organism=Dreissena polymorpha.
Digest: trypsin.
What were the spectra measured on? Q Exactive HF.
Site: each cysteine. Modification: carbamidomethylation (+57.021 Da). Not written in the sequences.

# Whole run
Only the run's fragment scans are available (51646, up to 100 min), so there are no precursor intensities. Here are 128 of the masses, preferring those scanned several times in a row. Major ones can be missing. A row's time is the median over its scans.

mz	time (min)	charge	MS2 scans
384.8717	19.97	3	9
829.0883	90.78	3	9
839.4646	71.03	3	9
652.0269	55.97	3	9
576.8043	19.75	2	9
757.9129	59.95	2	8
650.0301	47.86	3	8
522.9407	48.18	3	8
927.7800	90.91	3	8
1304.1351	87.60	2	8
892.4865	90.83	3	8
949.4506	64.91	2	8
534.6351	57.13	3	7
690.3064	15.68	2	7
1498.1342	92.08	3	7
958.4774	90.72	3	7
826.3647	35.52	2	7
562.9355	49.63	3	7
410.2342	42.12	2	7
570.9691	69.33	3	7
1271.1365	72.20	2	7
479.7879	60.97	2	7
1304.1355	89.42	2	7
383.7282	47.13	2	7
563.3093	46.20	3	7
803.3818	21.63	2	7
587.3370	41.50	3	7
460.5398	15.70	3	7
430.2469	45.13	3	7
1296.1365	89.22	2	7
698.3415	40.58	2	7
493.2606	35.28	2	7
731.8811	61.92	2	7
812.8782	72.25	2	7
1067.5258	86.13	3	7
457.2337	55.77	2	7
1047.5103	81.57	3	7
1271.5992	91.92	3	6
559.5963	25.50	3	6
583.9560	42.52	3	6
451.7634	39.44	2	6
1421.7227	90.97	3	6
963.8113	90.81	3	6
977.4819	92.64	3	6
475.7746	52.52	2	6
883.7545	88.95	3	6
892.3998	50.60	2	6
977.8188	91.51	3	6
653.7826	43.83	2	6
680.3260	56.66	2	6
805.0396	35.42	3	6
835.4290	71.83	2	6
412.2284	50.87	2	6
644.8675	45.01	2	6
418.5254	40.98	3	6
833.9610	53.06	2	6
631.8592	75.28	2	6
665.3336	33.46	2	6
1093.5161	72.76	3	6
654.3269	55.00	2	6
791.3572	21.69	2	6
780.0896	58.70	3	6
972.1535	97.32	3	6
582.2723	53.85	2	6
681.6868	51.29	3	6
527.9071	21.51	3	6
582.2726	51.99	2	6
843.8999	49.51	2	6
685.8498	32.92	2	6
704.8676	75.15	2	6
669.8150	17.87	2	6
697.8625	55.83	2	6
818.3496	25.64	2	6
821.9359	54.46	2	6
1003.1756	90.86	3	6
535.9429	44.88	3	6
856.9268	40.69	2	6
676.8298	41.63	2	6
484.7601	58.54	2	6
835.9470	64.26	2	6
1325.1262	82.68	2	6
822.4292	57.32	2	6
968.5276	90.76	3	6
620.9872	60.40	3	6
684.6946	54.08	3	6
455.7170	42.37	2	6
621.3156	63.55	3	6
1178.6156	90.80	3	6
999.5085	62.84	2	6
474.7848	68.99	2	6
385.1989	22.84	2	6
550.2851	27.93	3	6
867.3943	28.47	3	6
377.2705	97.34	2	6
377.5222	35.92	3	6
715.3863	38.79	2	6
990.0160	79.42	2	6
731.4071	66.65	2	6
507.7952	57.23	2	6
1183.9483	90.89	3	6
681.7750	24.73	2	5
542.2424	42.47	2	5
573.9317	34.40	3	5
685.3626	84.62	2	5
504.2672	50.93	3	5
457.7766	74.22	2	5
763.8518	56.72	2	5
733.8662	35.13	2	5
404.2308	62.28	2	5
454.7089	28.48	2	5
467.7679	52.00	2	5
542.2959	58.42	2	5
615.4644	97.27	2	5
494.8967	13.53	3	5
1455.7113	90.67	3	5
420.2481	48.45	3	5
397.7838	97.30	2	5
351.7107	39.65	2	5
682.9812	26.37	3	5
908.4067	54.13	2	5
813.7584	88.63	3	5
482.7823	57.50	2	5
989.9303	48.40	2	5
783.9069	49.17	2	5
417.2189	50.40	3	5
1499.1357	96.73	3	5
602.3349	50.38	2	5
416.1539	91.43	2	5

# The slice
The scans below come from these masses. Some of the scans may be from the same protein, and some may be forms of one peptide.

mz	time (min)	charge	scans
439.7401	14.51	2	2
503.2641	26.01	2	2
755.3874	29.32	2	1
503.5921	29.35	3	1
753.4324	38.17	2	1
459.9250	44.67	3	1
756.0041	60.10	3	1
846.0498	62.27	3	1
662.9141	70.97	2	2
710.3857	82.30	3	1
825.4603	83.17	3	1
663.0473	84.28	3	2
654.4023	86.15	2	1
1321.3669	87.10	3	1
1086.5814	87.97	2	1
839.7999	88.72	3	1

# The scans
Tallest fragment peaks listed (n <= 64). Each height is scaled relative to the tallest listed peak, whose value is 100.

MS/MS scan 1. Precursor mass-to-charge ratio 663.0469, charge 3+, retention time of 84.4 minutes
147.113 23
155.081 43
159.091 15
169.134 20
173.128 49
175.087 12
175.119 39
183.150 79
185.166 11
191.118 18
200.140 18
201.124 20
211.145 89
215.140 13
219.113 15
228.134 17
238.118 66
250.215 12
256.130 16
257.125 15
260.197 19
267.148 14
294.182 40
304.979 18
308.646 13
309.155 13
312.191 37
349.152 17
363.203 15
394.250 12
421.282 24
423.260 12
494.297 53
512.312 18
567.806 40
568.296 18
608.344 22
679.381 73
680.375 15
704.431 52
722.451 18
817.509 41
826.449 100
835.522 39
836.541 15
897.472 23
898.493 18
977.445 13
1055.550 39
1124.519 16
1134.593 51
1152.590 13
What each peak is:
ion	m/z
y1 +K	147.113
y2 +I	260.197
y3 +Y	423.260
y4 +A	494.297
y5 +N	608.344
y6 +A	679.381
y7 +F	826.449
y8 +A	897.472
y10 +GT	1055.550
y11 +P	1152.590
b2 +LP	211.145
b4 +LP	421.282
b7 +LTS	722.451
b8 +L	835.522
y11-H2O	1134.593
y11-H2O^2	567.806
y11-NH3^2	568.296
b7-H2O	704.431
b8-H2O	817.509
a2	183.150
internal PG	155.081
internal SL-CO	173.128
internal AF-CO	191.118
internal SL	201.124
internal LT	215.140
internal AF	219.113
internal PGT-H2O	238.118
internal PGT	256.130
internal ANA	257.125
internal PLT-H2O	294.182
internal PLT	312.191
internal NAY	349.152
internal PLTSL	512.312
Peptide: LPLPLTSLPGTAFANAYIK [99%]
Source protein: NTR domain-containing protein (DPMN_187031, A0A9D4DN93)

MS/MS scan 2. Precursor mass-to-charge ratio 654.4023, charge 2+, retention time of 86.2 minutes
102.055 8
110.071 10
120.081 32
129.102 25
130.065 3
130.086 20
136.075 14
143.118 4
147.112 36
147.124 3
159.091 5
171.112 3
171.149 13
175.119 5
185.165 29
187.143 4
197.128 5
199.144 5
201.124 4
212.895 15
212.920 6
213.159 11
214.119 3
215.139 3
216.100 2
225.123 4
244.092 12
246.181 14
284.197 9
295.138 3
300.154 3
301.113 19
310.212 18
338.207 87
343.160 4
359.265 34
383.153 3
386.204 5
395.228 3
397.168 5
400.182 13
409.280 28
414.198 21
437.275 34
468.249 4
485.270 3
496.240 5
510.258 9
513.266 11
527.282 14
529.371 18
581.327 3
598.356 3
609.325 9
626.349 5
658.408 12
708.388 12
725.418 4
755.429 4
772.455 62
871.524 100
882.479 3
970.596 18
What each peak is:
ion	m/z
y1 +K	147.112
y2 +V	246.181
y3 +L	359.265
y5 +GI	529.371
y6 +E	658.408
y7 +N	772.455
y8 +V	871.524
y9 +V	970.596
b2 +[-17.0265]-QL	225.123
b3 +L	338.207
b4 +V	437.275
y1-H2O	129.102
y1-NH3	130.086
y7-NH3	755.429
a2	197.128
a3	310.212
a4	409.280
internal GI-CO	143.118
internal GI	171.112
internal VV-CO	171.149
internal LV-CO	185.165
internal VV	199.144
internal LV	213.159
internal VN	214.119
internal NE-CO	216.100
internal NE	244.092
internal GIL	284.197
internal EGI	300.154
internal NEG	301.113
internal VNE	343.160
internal VNEG	400.182
internal NEGI	414.198
immonium E	102.055
Peptide: [-17.0265]-QLLVVNEGILVK [99%]
Source protein: NTR domain-containing protein (DPMN_187031, A0A9D4DN93)

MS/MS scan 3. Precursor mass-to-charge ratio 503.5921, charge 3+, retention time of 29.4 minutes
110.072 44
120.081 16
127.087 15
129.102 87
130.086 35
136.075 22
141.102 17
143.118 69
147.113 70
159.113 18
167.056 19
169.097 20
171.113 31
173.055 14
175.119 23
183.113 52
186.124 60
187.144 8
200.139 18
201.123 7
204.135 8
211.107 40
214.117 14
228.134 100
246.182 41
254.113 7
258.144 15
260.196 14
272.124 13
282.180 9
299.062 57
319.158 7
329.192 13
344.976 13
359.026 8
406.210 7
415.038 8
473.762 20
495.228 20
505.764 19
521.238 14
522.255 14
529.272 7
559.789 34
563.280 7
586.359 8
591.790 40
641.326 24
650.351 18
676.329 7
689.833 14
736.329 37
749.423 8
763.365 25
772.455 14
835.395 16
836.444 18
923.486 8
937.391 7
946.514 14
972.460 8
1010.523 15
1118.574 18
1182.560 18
What each peak is:
ion	m/z
y1 +K	147.113
y2 +V	246.182
y4 +M[+15.9949]E	522.255
y5 +K	650.351
y6 +V	749.423
y7 +S	836.444
y8 +S	923.486
y9 +S	1010.523
y9^2	505.764
y10^2 +D	563.280
y11 +G	1182.560
y11^2	591.790
y12^2 +V	641.326
b2 +LN	228.134
y1-H2O	129.102
y1-NH3	130.086
y5-CH4SO	586.359
y7-CH4SO	772.455
y9-CH4SO	946.514
y9-CH4SO^2	473.762
y11-CH4SO	1118.574
y11-CH4SO^2	559.789
y13-NH3^2	689.833
b2-NH3	211.107
a2	200.139
internal VGD	272.124
Peptide: LNVGDSSSVKM[+15.9949]EVK [99%]
Source protein: NTR domain-containing protein (DPMN_187031, A0A9D4DN93)
Another precursor seems to contribute: GLVSQDMQK/2 at m/z 503.26, with b2 171.113, y3 406.210, y4 521.238, y6 736.329, y7 835.395

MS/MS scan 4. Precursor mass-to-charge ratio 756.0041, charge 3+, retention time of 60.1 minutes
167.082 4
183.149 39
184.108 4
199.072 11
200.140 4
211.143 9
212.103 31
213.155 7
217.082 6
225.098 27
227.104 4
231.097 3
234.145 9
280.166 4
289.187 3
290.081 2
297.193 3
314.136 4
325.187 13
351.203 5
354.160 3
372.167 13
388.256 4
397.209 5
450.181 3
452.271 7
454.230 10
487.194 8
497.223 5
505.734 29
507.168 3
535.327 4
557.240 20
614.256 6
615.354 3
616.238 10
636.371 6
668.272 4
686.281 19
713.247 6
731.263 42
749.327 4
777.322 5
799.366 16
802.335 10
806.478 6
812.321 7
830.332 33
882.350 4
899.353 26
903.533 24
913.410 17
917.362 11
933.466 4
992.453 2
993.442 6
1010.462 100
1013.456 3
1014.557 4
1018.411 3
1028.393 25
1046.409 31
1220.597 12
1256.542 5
What each peak is:
ion	m/z
y2 +SK	234.145
y3 +Y	397.209
y4 +C	557.240
y5 +E	686.281
y6 +I	799.366
y7 +N	913.410
y8 +P	1010.462
y8^2	505.734
y10 +PI	1220.597
b2 +SH	225.098
b3 +F	372.167
b4 +D	487.194
b5 +E	616.238
b6 +D	731.263
b7 +V	830.332
b8 +S	917.362
b9 +E	1046.409
b11 +PI	1256.542
y5-H2O	668.272
y8-H2O	992.453
y8-NH3	993.442
y8-NH3^2	497.223
b3-H2O	354.160
b6-H2O	713.247
b7-H2O	812.321
b8-H2O	899.353
b8-H2O^2	450.181
b9-H2O	1028.393
a7	802.335
a9	1018.411
internal PI-CO	183.149
internal PN-CO	184.108
internal SE-H2O	199.072
internal PI	211.143
internal PN	212.103
internal SE	217.082
internal EP	227.104
internal EC	290.081
internal SEP	314.136
internal IPN	325.187
internal PNIE	454.230
internal PIPNI	535.327
internal PNIEC	614.256
internal PNIECY	777.322
Peptide: SHFDEDVSEPIPNIECYSK [99%]
Source protein: NTR domain-containing protein (DPMN_187031, A0A9D4DN93)

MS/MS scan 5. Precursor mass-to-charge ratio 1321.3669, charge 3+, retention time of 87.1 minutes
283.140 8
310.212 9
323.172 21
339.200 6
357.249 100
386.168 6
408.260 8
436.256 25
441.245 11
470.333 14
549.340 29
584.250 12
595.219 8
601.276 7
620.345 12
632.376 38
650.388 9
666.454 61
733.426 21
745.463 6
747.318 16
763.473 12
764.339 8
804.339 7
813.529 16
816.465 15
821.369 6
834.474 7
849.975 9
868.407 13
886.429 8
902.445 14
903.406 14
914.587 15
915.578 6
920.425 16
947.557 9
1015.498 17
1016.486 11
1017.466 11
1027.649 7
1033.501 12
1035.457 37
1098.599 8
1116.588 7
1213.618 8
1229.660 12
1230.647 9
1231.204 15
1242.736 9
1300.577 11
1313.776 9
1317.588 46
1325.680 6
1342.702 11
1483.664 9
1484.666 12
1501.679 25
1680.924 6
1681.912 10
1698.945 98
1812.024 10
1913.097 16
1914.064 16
What each peak is:
ion	m/z
y3 +PLK	357.249
y4 +I	470.333
y6 +PV	666.454
y7 +F	813.529
y9 +LT	1027.649
y11 +NT	1242.736
y12 +A	1313.776
y16	1698.945
y16^2	849.975
y17 +L	1812.024
y23^2	1231.204
b5	441.245
b6 +C	601.276
b7 +Y	764.339
b8 +G	821.369
b9 +V	920.425
b10 +D	1035.457
b13 +PGQ	1317.588
b15 +PS	1501.679
y16-H2O	1680.924
y16-NH3	1681.912
b6-NH3	584.250
b7-NH3	747.318
b8-NH3	804.339
b9-NH3	903.406
b13-NH3	1300.577
b15-H2O	1483.664
internal PGQ	283.140
internal PVI	310.212
internal PPQ	323.172
internal PQL	339.200
internal PSNS	386.168
internal PPQL	436.256
internal PPQLI	549.340
internal PPQLIT	650.388
b15-H2O M+1	1484.666
Peptide: GVGNLCYGVDPGQPSPPQLITLPSNSANTLTFPVIPLK [99%]
Source protein: NTR domain-containing protein (DPMN_187031, A0A9D4DN93)

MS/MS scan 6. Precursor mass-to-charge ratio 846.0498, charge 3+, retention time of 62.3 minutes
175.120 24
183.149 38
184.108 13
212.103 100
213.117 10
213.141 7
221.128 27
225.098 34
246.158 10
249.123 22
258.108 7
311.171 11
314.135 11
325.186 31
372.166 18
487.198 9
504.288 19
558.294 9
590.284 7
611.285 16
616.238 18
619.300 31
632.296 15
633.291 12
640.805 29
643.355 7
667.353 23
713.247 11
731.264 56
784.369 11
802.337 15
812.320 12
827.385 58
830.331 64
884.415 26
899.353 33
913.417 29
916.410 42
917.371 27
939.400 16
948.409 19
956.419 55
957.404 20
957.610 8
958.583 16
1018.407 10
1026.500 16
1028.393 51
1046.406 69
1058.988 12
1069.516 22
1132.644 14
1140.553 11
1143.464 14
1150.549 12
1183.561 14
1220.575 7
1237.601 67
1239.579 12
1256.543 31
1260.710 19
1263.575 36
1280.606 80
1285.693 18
Compared with scan 4, this peptide measures about 270.14 Da heavier. The peaks in common include scan 4's b3, b4, b5, b6, b7, b8, b9 and b11. Moved by the same mass: scan 4's y2 to 504.288 (y4 here), y3 to 667.353 (y5 here), y4 to 827.385 (y6 here), y5 to 956.419 (y7 here), y6 to 1069.516 (y8 here).
What each peak is:
ion	m/z
y1 +R	175.120
y2 +A	246.158
y4 +SK[+43.0058]	504.288
y5 +Y	667.353
y6 +C	827.385
y7 +E	956.419
y8 +I	1069.516
y9 +N	1183.561
y10 +P	1280.606
y10^2	640.805
b2 +SH	225.098
b3 +F	372.166
b4 +D	487.198
b5 +E	616.238
b6 +D	731.264
b7 +V	830.331
b8 +S	917.371
b9 +E	1046.406
b10 +P	1143.464
b11 +I	1256.543
y7-NH3	939.400
y10-NH3	1263.575
y10-NH3^2	632.296
b6-H2O	713.247
b7-H2O	812.320
b8-H2O	899.353
b9-H2O	1028.393
a7	802.337
a9	1018.407
internal PN-CO	184.108
internal PN	212.103
internal SEP	314.135
internal IPN	325.186
Peptide: SHFDEDVSEPIPNIECYSK[+43.0058]AR [90%]
Source protein: NTR domain-containing protein (DPMN_187031, A0A9D4DN93)

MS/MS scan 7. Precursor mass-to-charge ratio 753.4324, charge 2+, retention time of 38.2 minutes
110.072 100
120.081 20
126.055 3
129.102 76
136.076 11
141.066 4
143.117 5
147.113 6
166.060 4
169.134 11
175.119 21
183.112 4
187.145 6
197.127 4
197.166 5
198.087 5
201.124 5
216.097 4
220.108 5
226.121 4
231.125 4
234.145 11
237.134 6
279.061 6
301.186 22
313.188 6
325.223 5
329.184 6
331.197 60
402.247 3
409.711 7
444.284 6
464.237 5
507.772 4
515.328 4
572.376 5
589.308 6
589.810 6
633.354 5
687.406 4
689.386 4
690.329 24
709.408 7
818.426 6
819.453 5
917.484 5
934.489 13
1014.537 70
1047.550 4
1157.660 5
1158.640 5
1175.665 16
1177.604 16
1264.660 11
What each peak is:
ion	m/z
y1 +K	147.113
y2 +S	234.145
y3 +P	331.197
y4 +L	444.284
y5 +K	572.376
y6 +D	687.406
y12^2	689.386
b7	819.453
b8 +D	934.489
b10 +KL	1175.665
y1-H2O	129.102
y3-H2O	313.188
b10-H2O	1157.660
b10-NH3	1158.640
immonium Y	136.076
Peptide: KLAETYIDKLPSK [99%]
Source protein: NTR domain-containing protein (DPMN_187031, A0A9D4DN93)

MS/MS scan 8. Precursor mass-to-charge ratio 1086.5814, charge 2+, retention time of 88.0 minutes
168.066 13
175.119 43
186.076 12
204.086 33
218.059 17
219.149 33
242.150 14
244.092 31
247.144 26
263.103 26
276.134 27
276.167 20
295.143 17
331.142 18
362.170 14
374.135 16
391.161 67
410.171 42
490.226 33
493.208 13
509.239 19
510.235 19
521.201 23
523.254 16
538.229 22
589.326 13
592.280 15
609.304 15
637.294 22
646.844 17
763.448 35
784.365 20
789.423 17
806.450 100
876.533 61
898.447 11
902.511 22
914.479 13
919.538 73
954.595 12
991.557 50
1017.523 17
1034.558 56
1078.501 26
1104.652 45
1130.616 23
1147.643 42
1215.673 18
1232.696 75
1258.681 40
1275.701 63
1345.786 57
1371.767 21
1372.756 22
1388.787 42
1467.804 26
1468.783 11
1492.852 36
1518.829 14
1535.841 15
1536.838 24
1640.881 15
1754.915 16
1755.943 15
What each peak is:
ion	m/z
y1 +R	175.119
y2 +T	276.167
y6	806.450
y7 +L	919.538
y8 +D	1034.558
y9 +L	1147.643
y10 +Q	1275.701
y11 +I	1388.787
y12 +F	1535.841
b2 +VF	247.144
b4 +QD	490.226
b5 +F	637.294
b6 +F	784.365
y6-NH3	789.423
y7-NH3	902.511
y8-NH3	1017.523
y9-NH3	1130.616
y10-NH3	1258.681
y11-NH3	1371.767
y12-NH3	1518.829
a2	219.149
a5	609.304
internal IQ	242.150
internal QD	244.092
internal DF	263.103
internal FQ	276.134
internal FF	295.143
internal FQD	391.161
internal DFF	410.171
internal DFFI	523.254
internal FQDF	538.229
y12 M+1	1536.838
Peptide: VFQDFFIQLDLPYK[+43.0058]VTR [85%] or another sequence or form [15%]
Source protein: NTR domain-containing protein (DPMN_187031, A0A9D4DN93)

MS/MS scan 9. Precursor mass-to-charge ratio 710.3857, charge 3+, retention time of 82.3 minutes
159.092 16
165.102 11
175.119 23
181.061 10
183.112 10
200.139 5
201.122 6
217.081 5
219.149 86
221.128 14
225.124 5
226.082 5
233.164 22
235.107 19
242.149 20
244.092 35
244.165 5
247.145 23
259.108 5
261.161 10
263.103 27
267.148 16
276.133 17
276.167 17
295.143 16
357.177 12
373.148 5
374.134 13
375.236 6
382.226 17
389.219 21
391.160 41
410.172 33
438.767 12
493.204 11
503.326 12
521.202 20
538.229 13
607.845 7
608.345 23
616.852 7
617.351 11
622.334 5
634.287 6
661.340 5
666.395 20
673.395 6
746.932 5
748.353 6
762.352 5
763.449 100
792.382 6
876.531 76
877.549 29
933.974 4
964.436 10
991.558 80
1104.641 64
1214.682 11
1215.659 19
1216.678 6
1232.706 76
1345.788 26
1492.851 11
Relative to scan 8, this peptide measures about 43.01 Da lighter. The peaks in common include that scan's b2, y1 and y2. Moved by the same mass: scan 8's y6 to 763.449, y7 to 876.531, y8 to 991.558, y9 to 1104.641, y10 to 1232.706.
What each peak is:
ion	m/z
y1 +R	175.119
y2 +T	276.167
y3 +V	375.236
y4 +K	503.326
y5 +Y	666.395
y6 +P	763.449
y6^2	382.226
y7 +L	876.531
y7^2	438.767
y8 +D	991.558
y9 +L	1104.641
y10 +Q	1232.706
y10^2	616.852
y11 +I	1345.788
y11^2	673.395
y12 +F	1492.851
y12^2	746.932
b2 +VF	247.145
y10-H2O	1214.682
y10-NH3	1215.659
y10-H2O^2	607.845
y10-NH3^2	608.345
a2	219.149
internal VT-H2O	183.112
internal VT	201.122
internal FI-CO	233.164
internal DF-CO	235.107
internal IQ	242.149
internal QD	244.092
internal FI	261.161
internal DF	263.103
internal FF-CO	267.148
internal FQ	276.133
internal FF	295.143
internal QLD	357.177
internal FIQ	389.219
internal FQD	391.160
internal DFF	410.172
internal FQDF	538.229
Peptide: VFQDFFIQLDLPYKVTR [99%]
Source protein: NTR domain-containing protein (DPMN_187031, A0A9D4DN93)

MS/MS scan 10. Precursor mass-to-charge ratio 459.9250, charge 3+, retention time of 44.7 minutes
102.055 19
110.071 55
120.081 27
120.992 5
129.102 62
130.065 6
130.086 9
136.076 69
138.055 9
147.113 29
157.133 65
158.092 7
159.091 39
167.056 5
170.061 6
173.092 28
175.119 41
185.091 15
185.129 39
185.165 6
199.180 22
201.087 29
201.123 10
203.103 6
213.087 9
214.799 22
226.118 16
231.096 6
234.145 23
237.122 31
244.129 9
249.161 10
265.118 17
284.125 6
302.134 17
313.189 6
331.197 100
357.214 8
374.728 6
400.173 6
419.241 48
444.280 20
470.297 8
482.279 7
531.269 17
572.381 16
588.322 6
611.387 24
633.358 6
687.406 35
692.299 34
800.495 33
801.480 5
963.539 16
Relative to scan 7, the neutral mass is about 128.10 Da lighter. Shared peaks include that scan's y1, y2, y3, y4, y5 and y6.
What each peak is:
ion	m/z
y1 +K	147.113
y2 +S	234.145
y3 +P	331.197
y4 +L	444.280
y5 +K	572.381
y6 +D	687.406
y7 +I	800.495
y8 +Y	963.539
y8^2	482.279
b2 +LA	185.129
y1-H2O	129.102
y1-NH3	130.086
y3-H2O	313.189
y10-H2O^2	588.322
a2	157.133
internal AE-CO	173.092
internal PS	185.091
internal AE	201.087
internal ET-CO	203.103
internal ET-H2O	213.087
internal ET	231.096
internal TY-CO	237.122
internal DK	244.129
internal TY	265.118
internal AET-H2O	284.125
internal AET	302.134
internal IDK	357.214
internal IDKL	470.297
immonium E	102.055
immonium Y	136.076
Peptide: LAETYIDKLPSK [99%]
Source protein: NTR domain-containing protein (DPMN_187031, A0A9D4DN93)

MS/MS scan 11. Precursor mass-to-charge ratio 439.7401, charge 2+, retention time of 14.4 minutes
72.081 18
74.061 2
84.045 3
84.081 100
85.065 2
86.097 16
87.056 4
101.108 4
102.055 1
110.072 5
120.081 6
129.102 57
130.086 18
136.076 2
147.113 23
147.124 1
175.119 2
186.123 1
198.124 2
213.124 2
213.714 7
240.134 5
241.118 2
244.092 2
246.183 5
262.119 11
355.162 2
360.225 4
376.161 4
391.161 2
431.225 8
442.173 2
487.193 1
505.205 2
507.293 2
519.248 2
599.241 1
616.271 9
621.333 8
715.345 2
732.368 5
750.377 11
What each peak is:
ion	m/z
y1 +K	147.113
y2 +V	246.183
y3 +N	360.225
y4 +F	507.293
y5 +N	621.333
y6 +E	750.377
b4	519.248
b6 +NV	732.368
y1-H2O	129.102
y1-NH3	130.086
b2-H2O	240.134
b2-NH3	241.118
b3-NH3	355.162
b5-NH3	616.271
b6-NH3	715.345
a1	101.108
prec-NH3^2	431.225
internal NFN	376.161
internal ENF	391.161
internal ENFN	505.205
immonium V	72.081
immonium E-H2O	84.045
immonium K-NH3	84.081
immonium N	87.056
immonium E	102.055
immonium F	120.081
Peptide: KENFNVK [99%]
Source protein: NTR domain-containing protein (DPMN_187031, A0A9D4DN93)

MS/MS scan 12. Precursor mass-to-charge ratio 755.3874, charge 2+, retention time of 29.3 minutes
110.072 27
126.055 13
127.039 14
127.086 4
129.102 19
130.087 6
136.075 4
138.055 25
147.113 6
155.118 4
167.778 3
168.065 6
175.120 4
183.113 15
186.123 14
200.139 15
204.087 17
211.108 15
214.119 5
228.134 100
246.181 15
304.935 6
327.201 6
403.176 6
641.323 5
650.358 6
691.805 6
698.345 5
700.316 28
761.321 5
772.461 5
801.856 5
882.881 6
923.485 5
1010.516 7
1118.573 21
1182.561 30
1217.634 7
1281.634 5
What each peak is:
ion	m/z
y1 +K	147.113
y2 +V	246.181
y5 +KM[+15.9949]E	650.358
y8 +SSV	923.485
y9 +S	1010.516
y11 +GD	1182.561
y12 +V	1281.634
y12^2	641.323
y13^2 +N	698.345
b2 +LN	228.134
b3 +V	327.201
y1-H2O	129.102
y1-NH3	130.087
y7-CH4SO	772.461
y11-CH4SO	1118.573
y12-CH4SO	1217.634
b2-NH3	211.108
a2	200.139
internal NV-CO	186.123
internal NV	214.119
Peptide: LNVGDSSSVKM[+15.9949]EVK as its M+1 isotope [99%]
Source protein: NTR domain-containing protein (DPMN_187031, A0A9D4DN93)

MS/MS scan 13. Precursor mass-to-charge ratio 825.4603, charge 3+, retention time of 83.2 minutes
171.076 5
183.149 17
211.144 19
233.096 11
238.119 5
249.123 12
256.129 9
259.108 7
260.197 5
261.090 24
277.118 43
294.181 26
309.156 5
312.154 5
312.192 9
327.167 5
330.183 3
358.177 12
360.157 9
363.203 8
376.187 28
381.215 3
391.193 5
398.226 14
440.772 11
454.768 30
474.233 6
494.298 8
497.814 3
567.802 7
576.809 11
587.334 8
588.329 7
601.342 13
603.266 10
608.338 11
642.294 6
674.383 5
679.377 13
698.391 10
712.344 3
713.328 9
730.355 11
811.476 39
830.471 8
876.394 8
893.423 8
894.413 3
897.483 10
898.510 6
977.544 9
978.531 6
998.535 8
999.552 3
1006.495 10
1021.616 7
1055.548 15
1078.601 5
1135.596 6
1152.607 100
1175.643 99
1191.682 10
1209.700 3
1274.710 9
Relative to scan 1, the neutral mass is about 487.24 Da heavier. Recurring here: scan 1's y2, y4, y5, y6, y8, y10 and y11. Moved by the same mass: scan 1's b2 to 698.391 (b6 here), b7 to 1209.700 (b11 here).
What each peak is:
ion	m/z
y2 +IK	260.197
y4 +AY	494.298
y5 +N	608.338
y6 +A	679.377
y8 +AF	897.483
y9 +T	998.535
y10 +G	1055.548
y11 +P	1152.607
y11^2	576.809
b2 +ME	261.090
b3 +V	360.157
b5 +KL	601.342
b6 +P	698.391
b7 +L	811.476
b8^2 +P	454.768
b9 +L	1021.616
b11 +TS	1209.700
b17^2	898.510
y11-NH3	1135.596
y11-H2O^2	567.802
b11-H2O	1191.682
a2	233.096
internal LP-CO	183.149
internal LP	211.144
internal PGT-H2O	238.119
internal PGT	256.129
internal PLT-H2O	294.181
internal PLT	312.192
internal PGTA	327.167
internal PGTAF	474.233
Peptide: MEVKLPLPLTSLPGTAFANAYIK [99%]
Source protein: NTR domain-containing protein (DPMN_187031, A0A9D4DN93)

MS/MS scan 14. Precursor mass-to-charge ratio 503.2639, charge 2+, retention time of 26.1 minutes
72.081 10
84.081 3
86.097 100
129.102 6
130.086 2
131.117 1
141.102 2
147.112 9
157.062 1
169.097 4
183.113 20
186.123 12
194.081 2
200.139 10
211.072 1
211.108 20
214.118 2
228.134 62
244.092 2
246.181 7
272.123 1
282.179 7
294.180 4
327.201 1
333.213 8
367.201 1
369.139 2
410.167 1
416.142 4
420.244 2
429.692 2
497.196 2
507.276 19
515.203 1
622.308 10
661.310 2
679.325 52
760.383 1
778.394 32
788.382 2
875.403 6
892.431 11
Relative to scan 3, the neutral mass is about 503.24 Da lighter. The peaks in common include that scan's b2, y1 and y2. Moved by the same mass: that scan's y8 to 420.244 (y4 here), y9 to 507.276 (y5 here), y11 to 679.325 (y7 here).
What each peak is:
ion	m/z
y1 +K	147.112
y2 +V	246.181
y3 +S	333.213
y4 +S	420.244
y5 +S	507.276
y6 +D	622.308
y7 +G	679.325
y8 +V	778.394
y9 +N	892.431
b2 +LN	228.134
b3 +V	327.201
y1-H2O	129.102
y1-NH3	130.086
y7-H2O	661.310
y8-H2O	760.383
y9-NH3	875.403
b2-NH3	211.108
b4-NH3	367.201
a2	200.139
internal NV-CO	186.123
internal NV	214.118
internal VGD	272.123
immonium V	72.081
immonium K-NH3	84.081
immonium L/I	86.097
Peptide: LNVGDSSSVK [99%]
Source protein: NTR domain-containing protein (DPMN_187031, A0A9D4DN93)

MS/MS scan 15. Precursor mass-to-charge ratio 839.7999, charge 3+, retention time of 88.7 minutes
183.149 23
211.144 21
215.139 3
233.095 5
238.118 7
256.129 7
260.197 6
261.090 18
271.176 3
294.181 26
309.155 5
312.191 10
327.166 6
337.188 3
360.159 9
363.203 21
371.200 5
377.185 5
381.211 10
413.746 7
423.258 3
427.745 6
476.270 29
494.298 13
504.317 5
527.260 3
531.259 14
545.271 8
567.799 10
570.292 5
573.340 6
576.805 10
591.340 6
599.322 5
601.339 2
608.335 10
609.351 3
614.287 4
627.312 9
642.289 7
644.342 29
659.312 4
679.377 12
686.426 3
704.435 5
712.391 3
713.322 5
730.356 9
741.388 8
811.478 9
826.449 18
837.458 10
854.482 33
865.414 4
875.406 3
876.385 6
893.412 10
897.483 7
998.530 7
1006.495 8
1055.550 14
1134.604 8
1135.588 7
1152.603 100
Relative to scan 13, this peptide measures about 43.02 Da heavier. Shared peaks include scan 13's y4, y5, y6, y8, y9, y10, y11 and y11^2. Shifted by that mass, divided by the ion's charge: scan 13's b7 to 854.482, b8^2 to 476.270.
What each peak is:
ion	m/z
y2 +IK	260.197
y3 +Y	423.258
y4 +A	494.298
y5 +N	608.335
y6 +A	679.377
y7 +F	826.449
y8 +A	897.483
y9 +T	998.530
y10 +G	1055.550
y11 +P	1152.603
y11^2	576.805
b2 +ME	261.090
b3 +V	360.159
b4 +K[+43.0058]	531.259
b5 +L	644.342
b6 +P	741.388
b6^2	371.200
b7 +L	854.482
b7^2	427.745
b8^2 +P	476.270
y11-NH3	1135.588
y11-H2O^2	567.799
b5-NH3	627.312
b7-NH3	837.458
a2	233.095
internal LP-CO	183.149
internal LP	211.144
internal LT	215.139
internal PGT-H2O	238.118
internal PGT	256.129
internal VK[+43.0058]	271.176
internal PLT-H2O	294.181
internal PLT	312.191
internal PGTA	327.166
internal GTAF	377.185
internal PGTAFA	545.271
Peptide: MEVK[+43.0058]LPLPLTSLPGTAFANAYIK [90%]
Source protein: NTR domain-containing protein (DPMN_187031, A0A9D4DN93)

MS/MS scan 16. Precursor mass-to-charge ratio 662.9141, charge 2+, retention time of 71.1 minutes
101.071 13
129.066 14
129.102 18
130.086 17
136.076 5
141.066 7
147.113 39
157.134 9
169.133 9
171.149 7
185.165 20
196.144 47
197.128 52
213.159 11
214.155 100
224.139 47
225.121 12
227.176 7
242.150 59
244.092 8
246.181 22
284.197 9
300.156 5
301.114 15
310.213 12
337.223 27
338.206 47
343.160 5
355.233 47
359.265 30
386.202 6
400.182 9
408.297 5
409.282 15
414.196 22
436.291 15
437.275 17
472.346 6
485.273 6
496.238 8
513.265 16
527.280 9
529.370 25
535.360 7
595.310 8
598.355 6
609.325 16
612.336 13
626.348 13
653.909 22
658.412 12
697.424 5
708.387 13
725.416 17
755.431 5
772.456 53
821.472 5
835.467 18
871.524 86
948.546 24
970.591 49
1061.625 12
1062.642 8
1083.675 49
Against scan 2, the neutral mass is about 17.02 Da heavier. The peaks in common include scan 2's y1, y2, y3, y5, y6, y7, y8 and y9. Shifted by that mass: that scan's b2 to 242.150, b3 to 355.233.
What each peak is:
ion	m/z
y1 +K	147.113
y2 +V	246.181
y3 +L	359.265
y4 +I	472.346
y5 +G	529.370
y6 +E	658.412
y7 +N	772.456
y8 +V	871.524
y9 +V	970.591
y10 +L	1083.675
b2 +QL	242.150
b3 +L	355.233
y1-H2O	129.102
y1-NH3	130.086
y7-NH3	755.431
b2-H2O	224.139
b2-NH3	225.121
b3-H2O	337.223
b3-NH3	338.206
b4-H2O	436.291
b4-NH3	437.275
b5-H2O	535.360
b8-H2O	835.467
b9-H2O	948.546
b10-H2O	1061.625
a1	101.071
a2	214.155
prec-H2O^2	653.909
internal LV-CO	185.165
internal LV	213.159
internal LL	227.176
internal NE	244.092
internal GIL	284.197
internal EGI	300.156
internal NEG	301.114
internal VNE	343.160
internal VNEG	400.182
internal NEGI	414.196
Peptide: QLLVVNEGILVK [99%]
Source protein: NTR domain-containing protein (DPMN_187031, A0A9D4DN93)

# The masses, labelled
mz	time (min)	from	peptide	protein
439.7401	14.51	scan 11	KENFNVK	NTR domain-containing protein (A0A9D4DN93)
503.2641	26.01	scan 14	LNVGDSSSVK	NTR domain-containing protein (A0A9D4DN93)
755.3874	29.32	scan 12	LNVGDSSSVKM[+15.9949]EVK as its M+1 isotope	NTR domain-containing protein (A0A9D4DN93)
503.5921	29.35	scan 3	LNVGDSSSVKM[+15.9949]EVK	NTR domain-containing protein (A0A9D4DN93)
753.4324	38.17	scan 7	KLAETYIDKLPSK	NTR domain-containing protein (A0A9D4DN93)
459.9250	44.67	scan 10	LAETYIDKLPSK	NTR domain-containing protein (A0A9D4DN93)
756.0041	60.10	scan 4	SHFDEDVSEPIPNIECYSK	NTR domain-containing protein (A0A9D4DN93)
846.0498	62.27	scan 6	SHFDEDVSEPIPNIECYSK[+43.0058]AR	NTR domain-containing protein (A0A9D4DN93)
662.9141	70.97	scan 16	QLLVVNEGILVK	NTR domain-containing protein (A0A9D4DN93)
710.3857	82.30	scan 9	VFQDFFIQLDLPYKVTR	NTR domain-containing protein (A0A9D4DN93)
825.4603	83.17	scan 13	MEVKLPLPLTSLPGTAFANAYIK	NTR domain-containing protein (A0A9D4DN93)
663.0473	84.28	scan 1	LPLPLTSLPGTAFANAYIK	NTR domain-containing protein (A0A9D4DN93)
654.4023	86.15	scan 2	[-17.0265]-QLLVVNEGILVK	NTR domain-containing protein (A0A9D4DN93)
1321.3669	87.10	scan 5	GVGNLCYGVDPGQPSPPQLITLPSNSANTLTFPVIPLK	NTR domain-containing protein (A0A9D4DN93)
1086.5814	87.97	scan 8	VFQDFFIQLDLPYK[+43.0058]VTR	NTR domain-containing protein (A0A9D4DN93)
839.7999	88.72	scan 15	MEVK[+43.0058]LPLPLTSLPGTAFANAYIK	NTR domain-containing protein (A0A9D4DN93)

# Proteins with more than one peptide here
- Scans 1, 2, 3, 4, 5, 6, 7, 8, 9, 10, 11, 12, 13, 14, 15 and 16: 12 peptides of NTR domain-containing protein (DPMN_187031, A0A9D4DN93). These scans cover residues 479-512, 622-645, 664-701, 727-738 and 766-798 of its 1534 residues.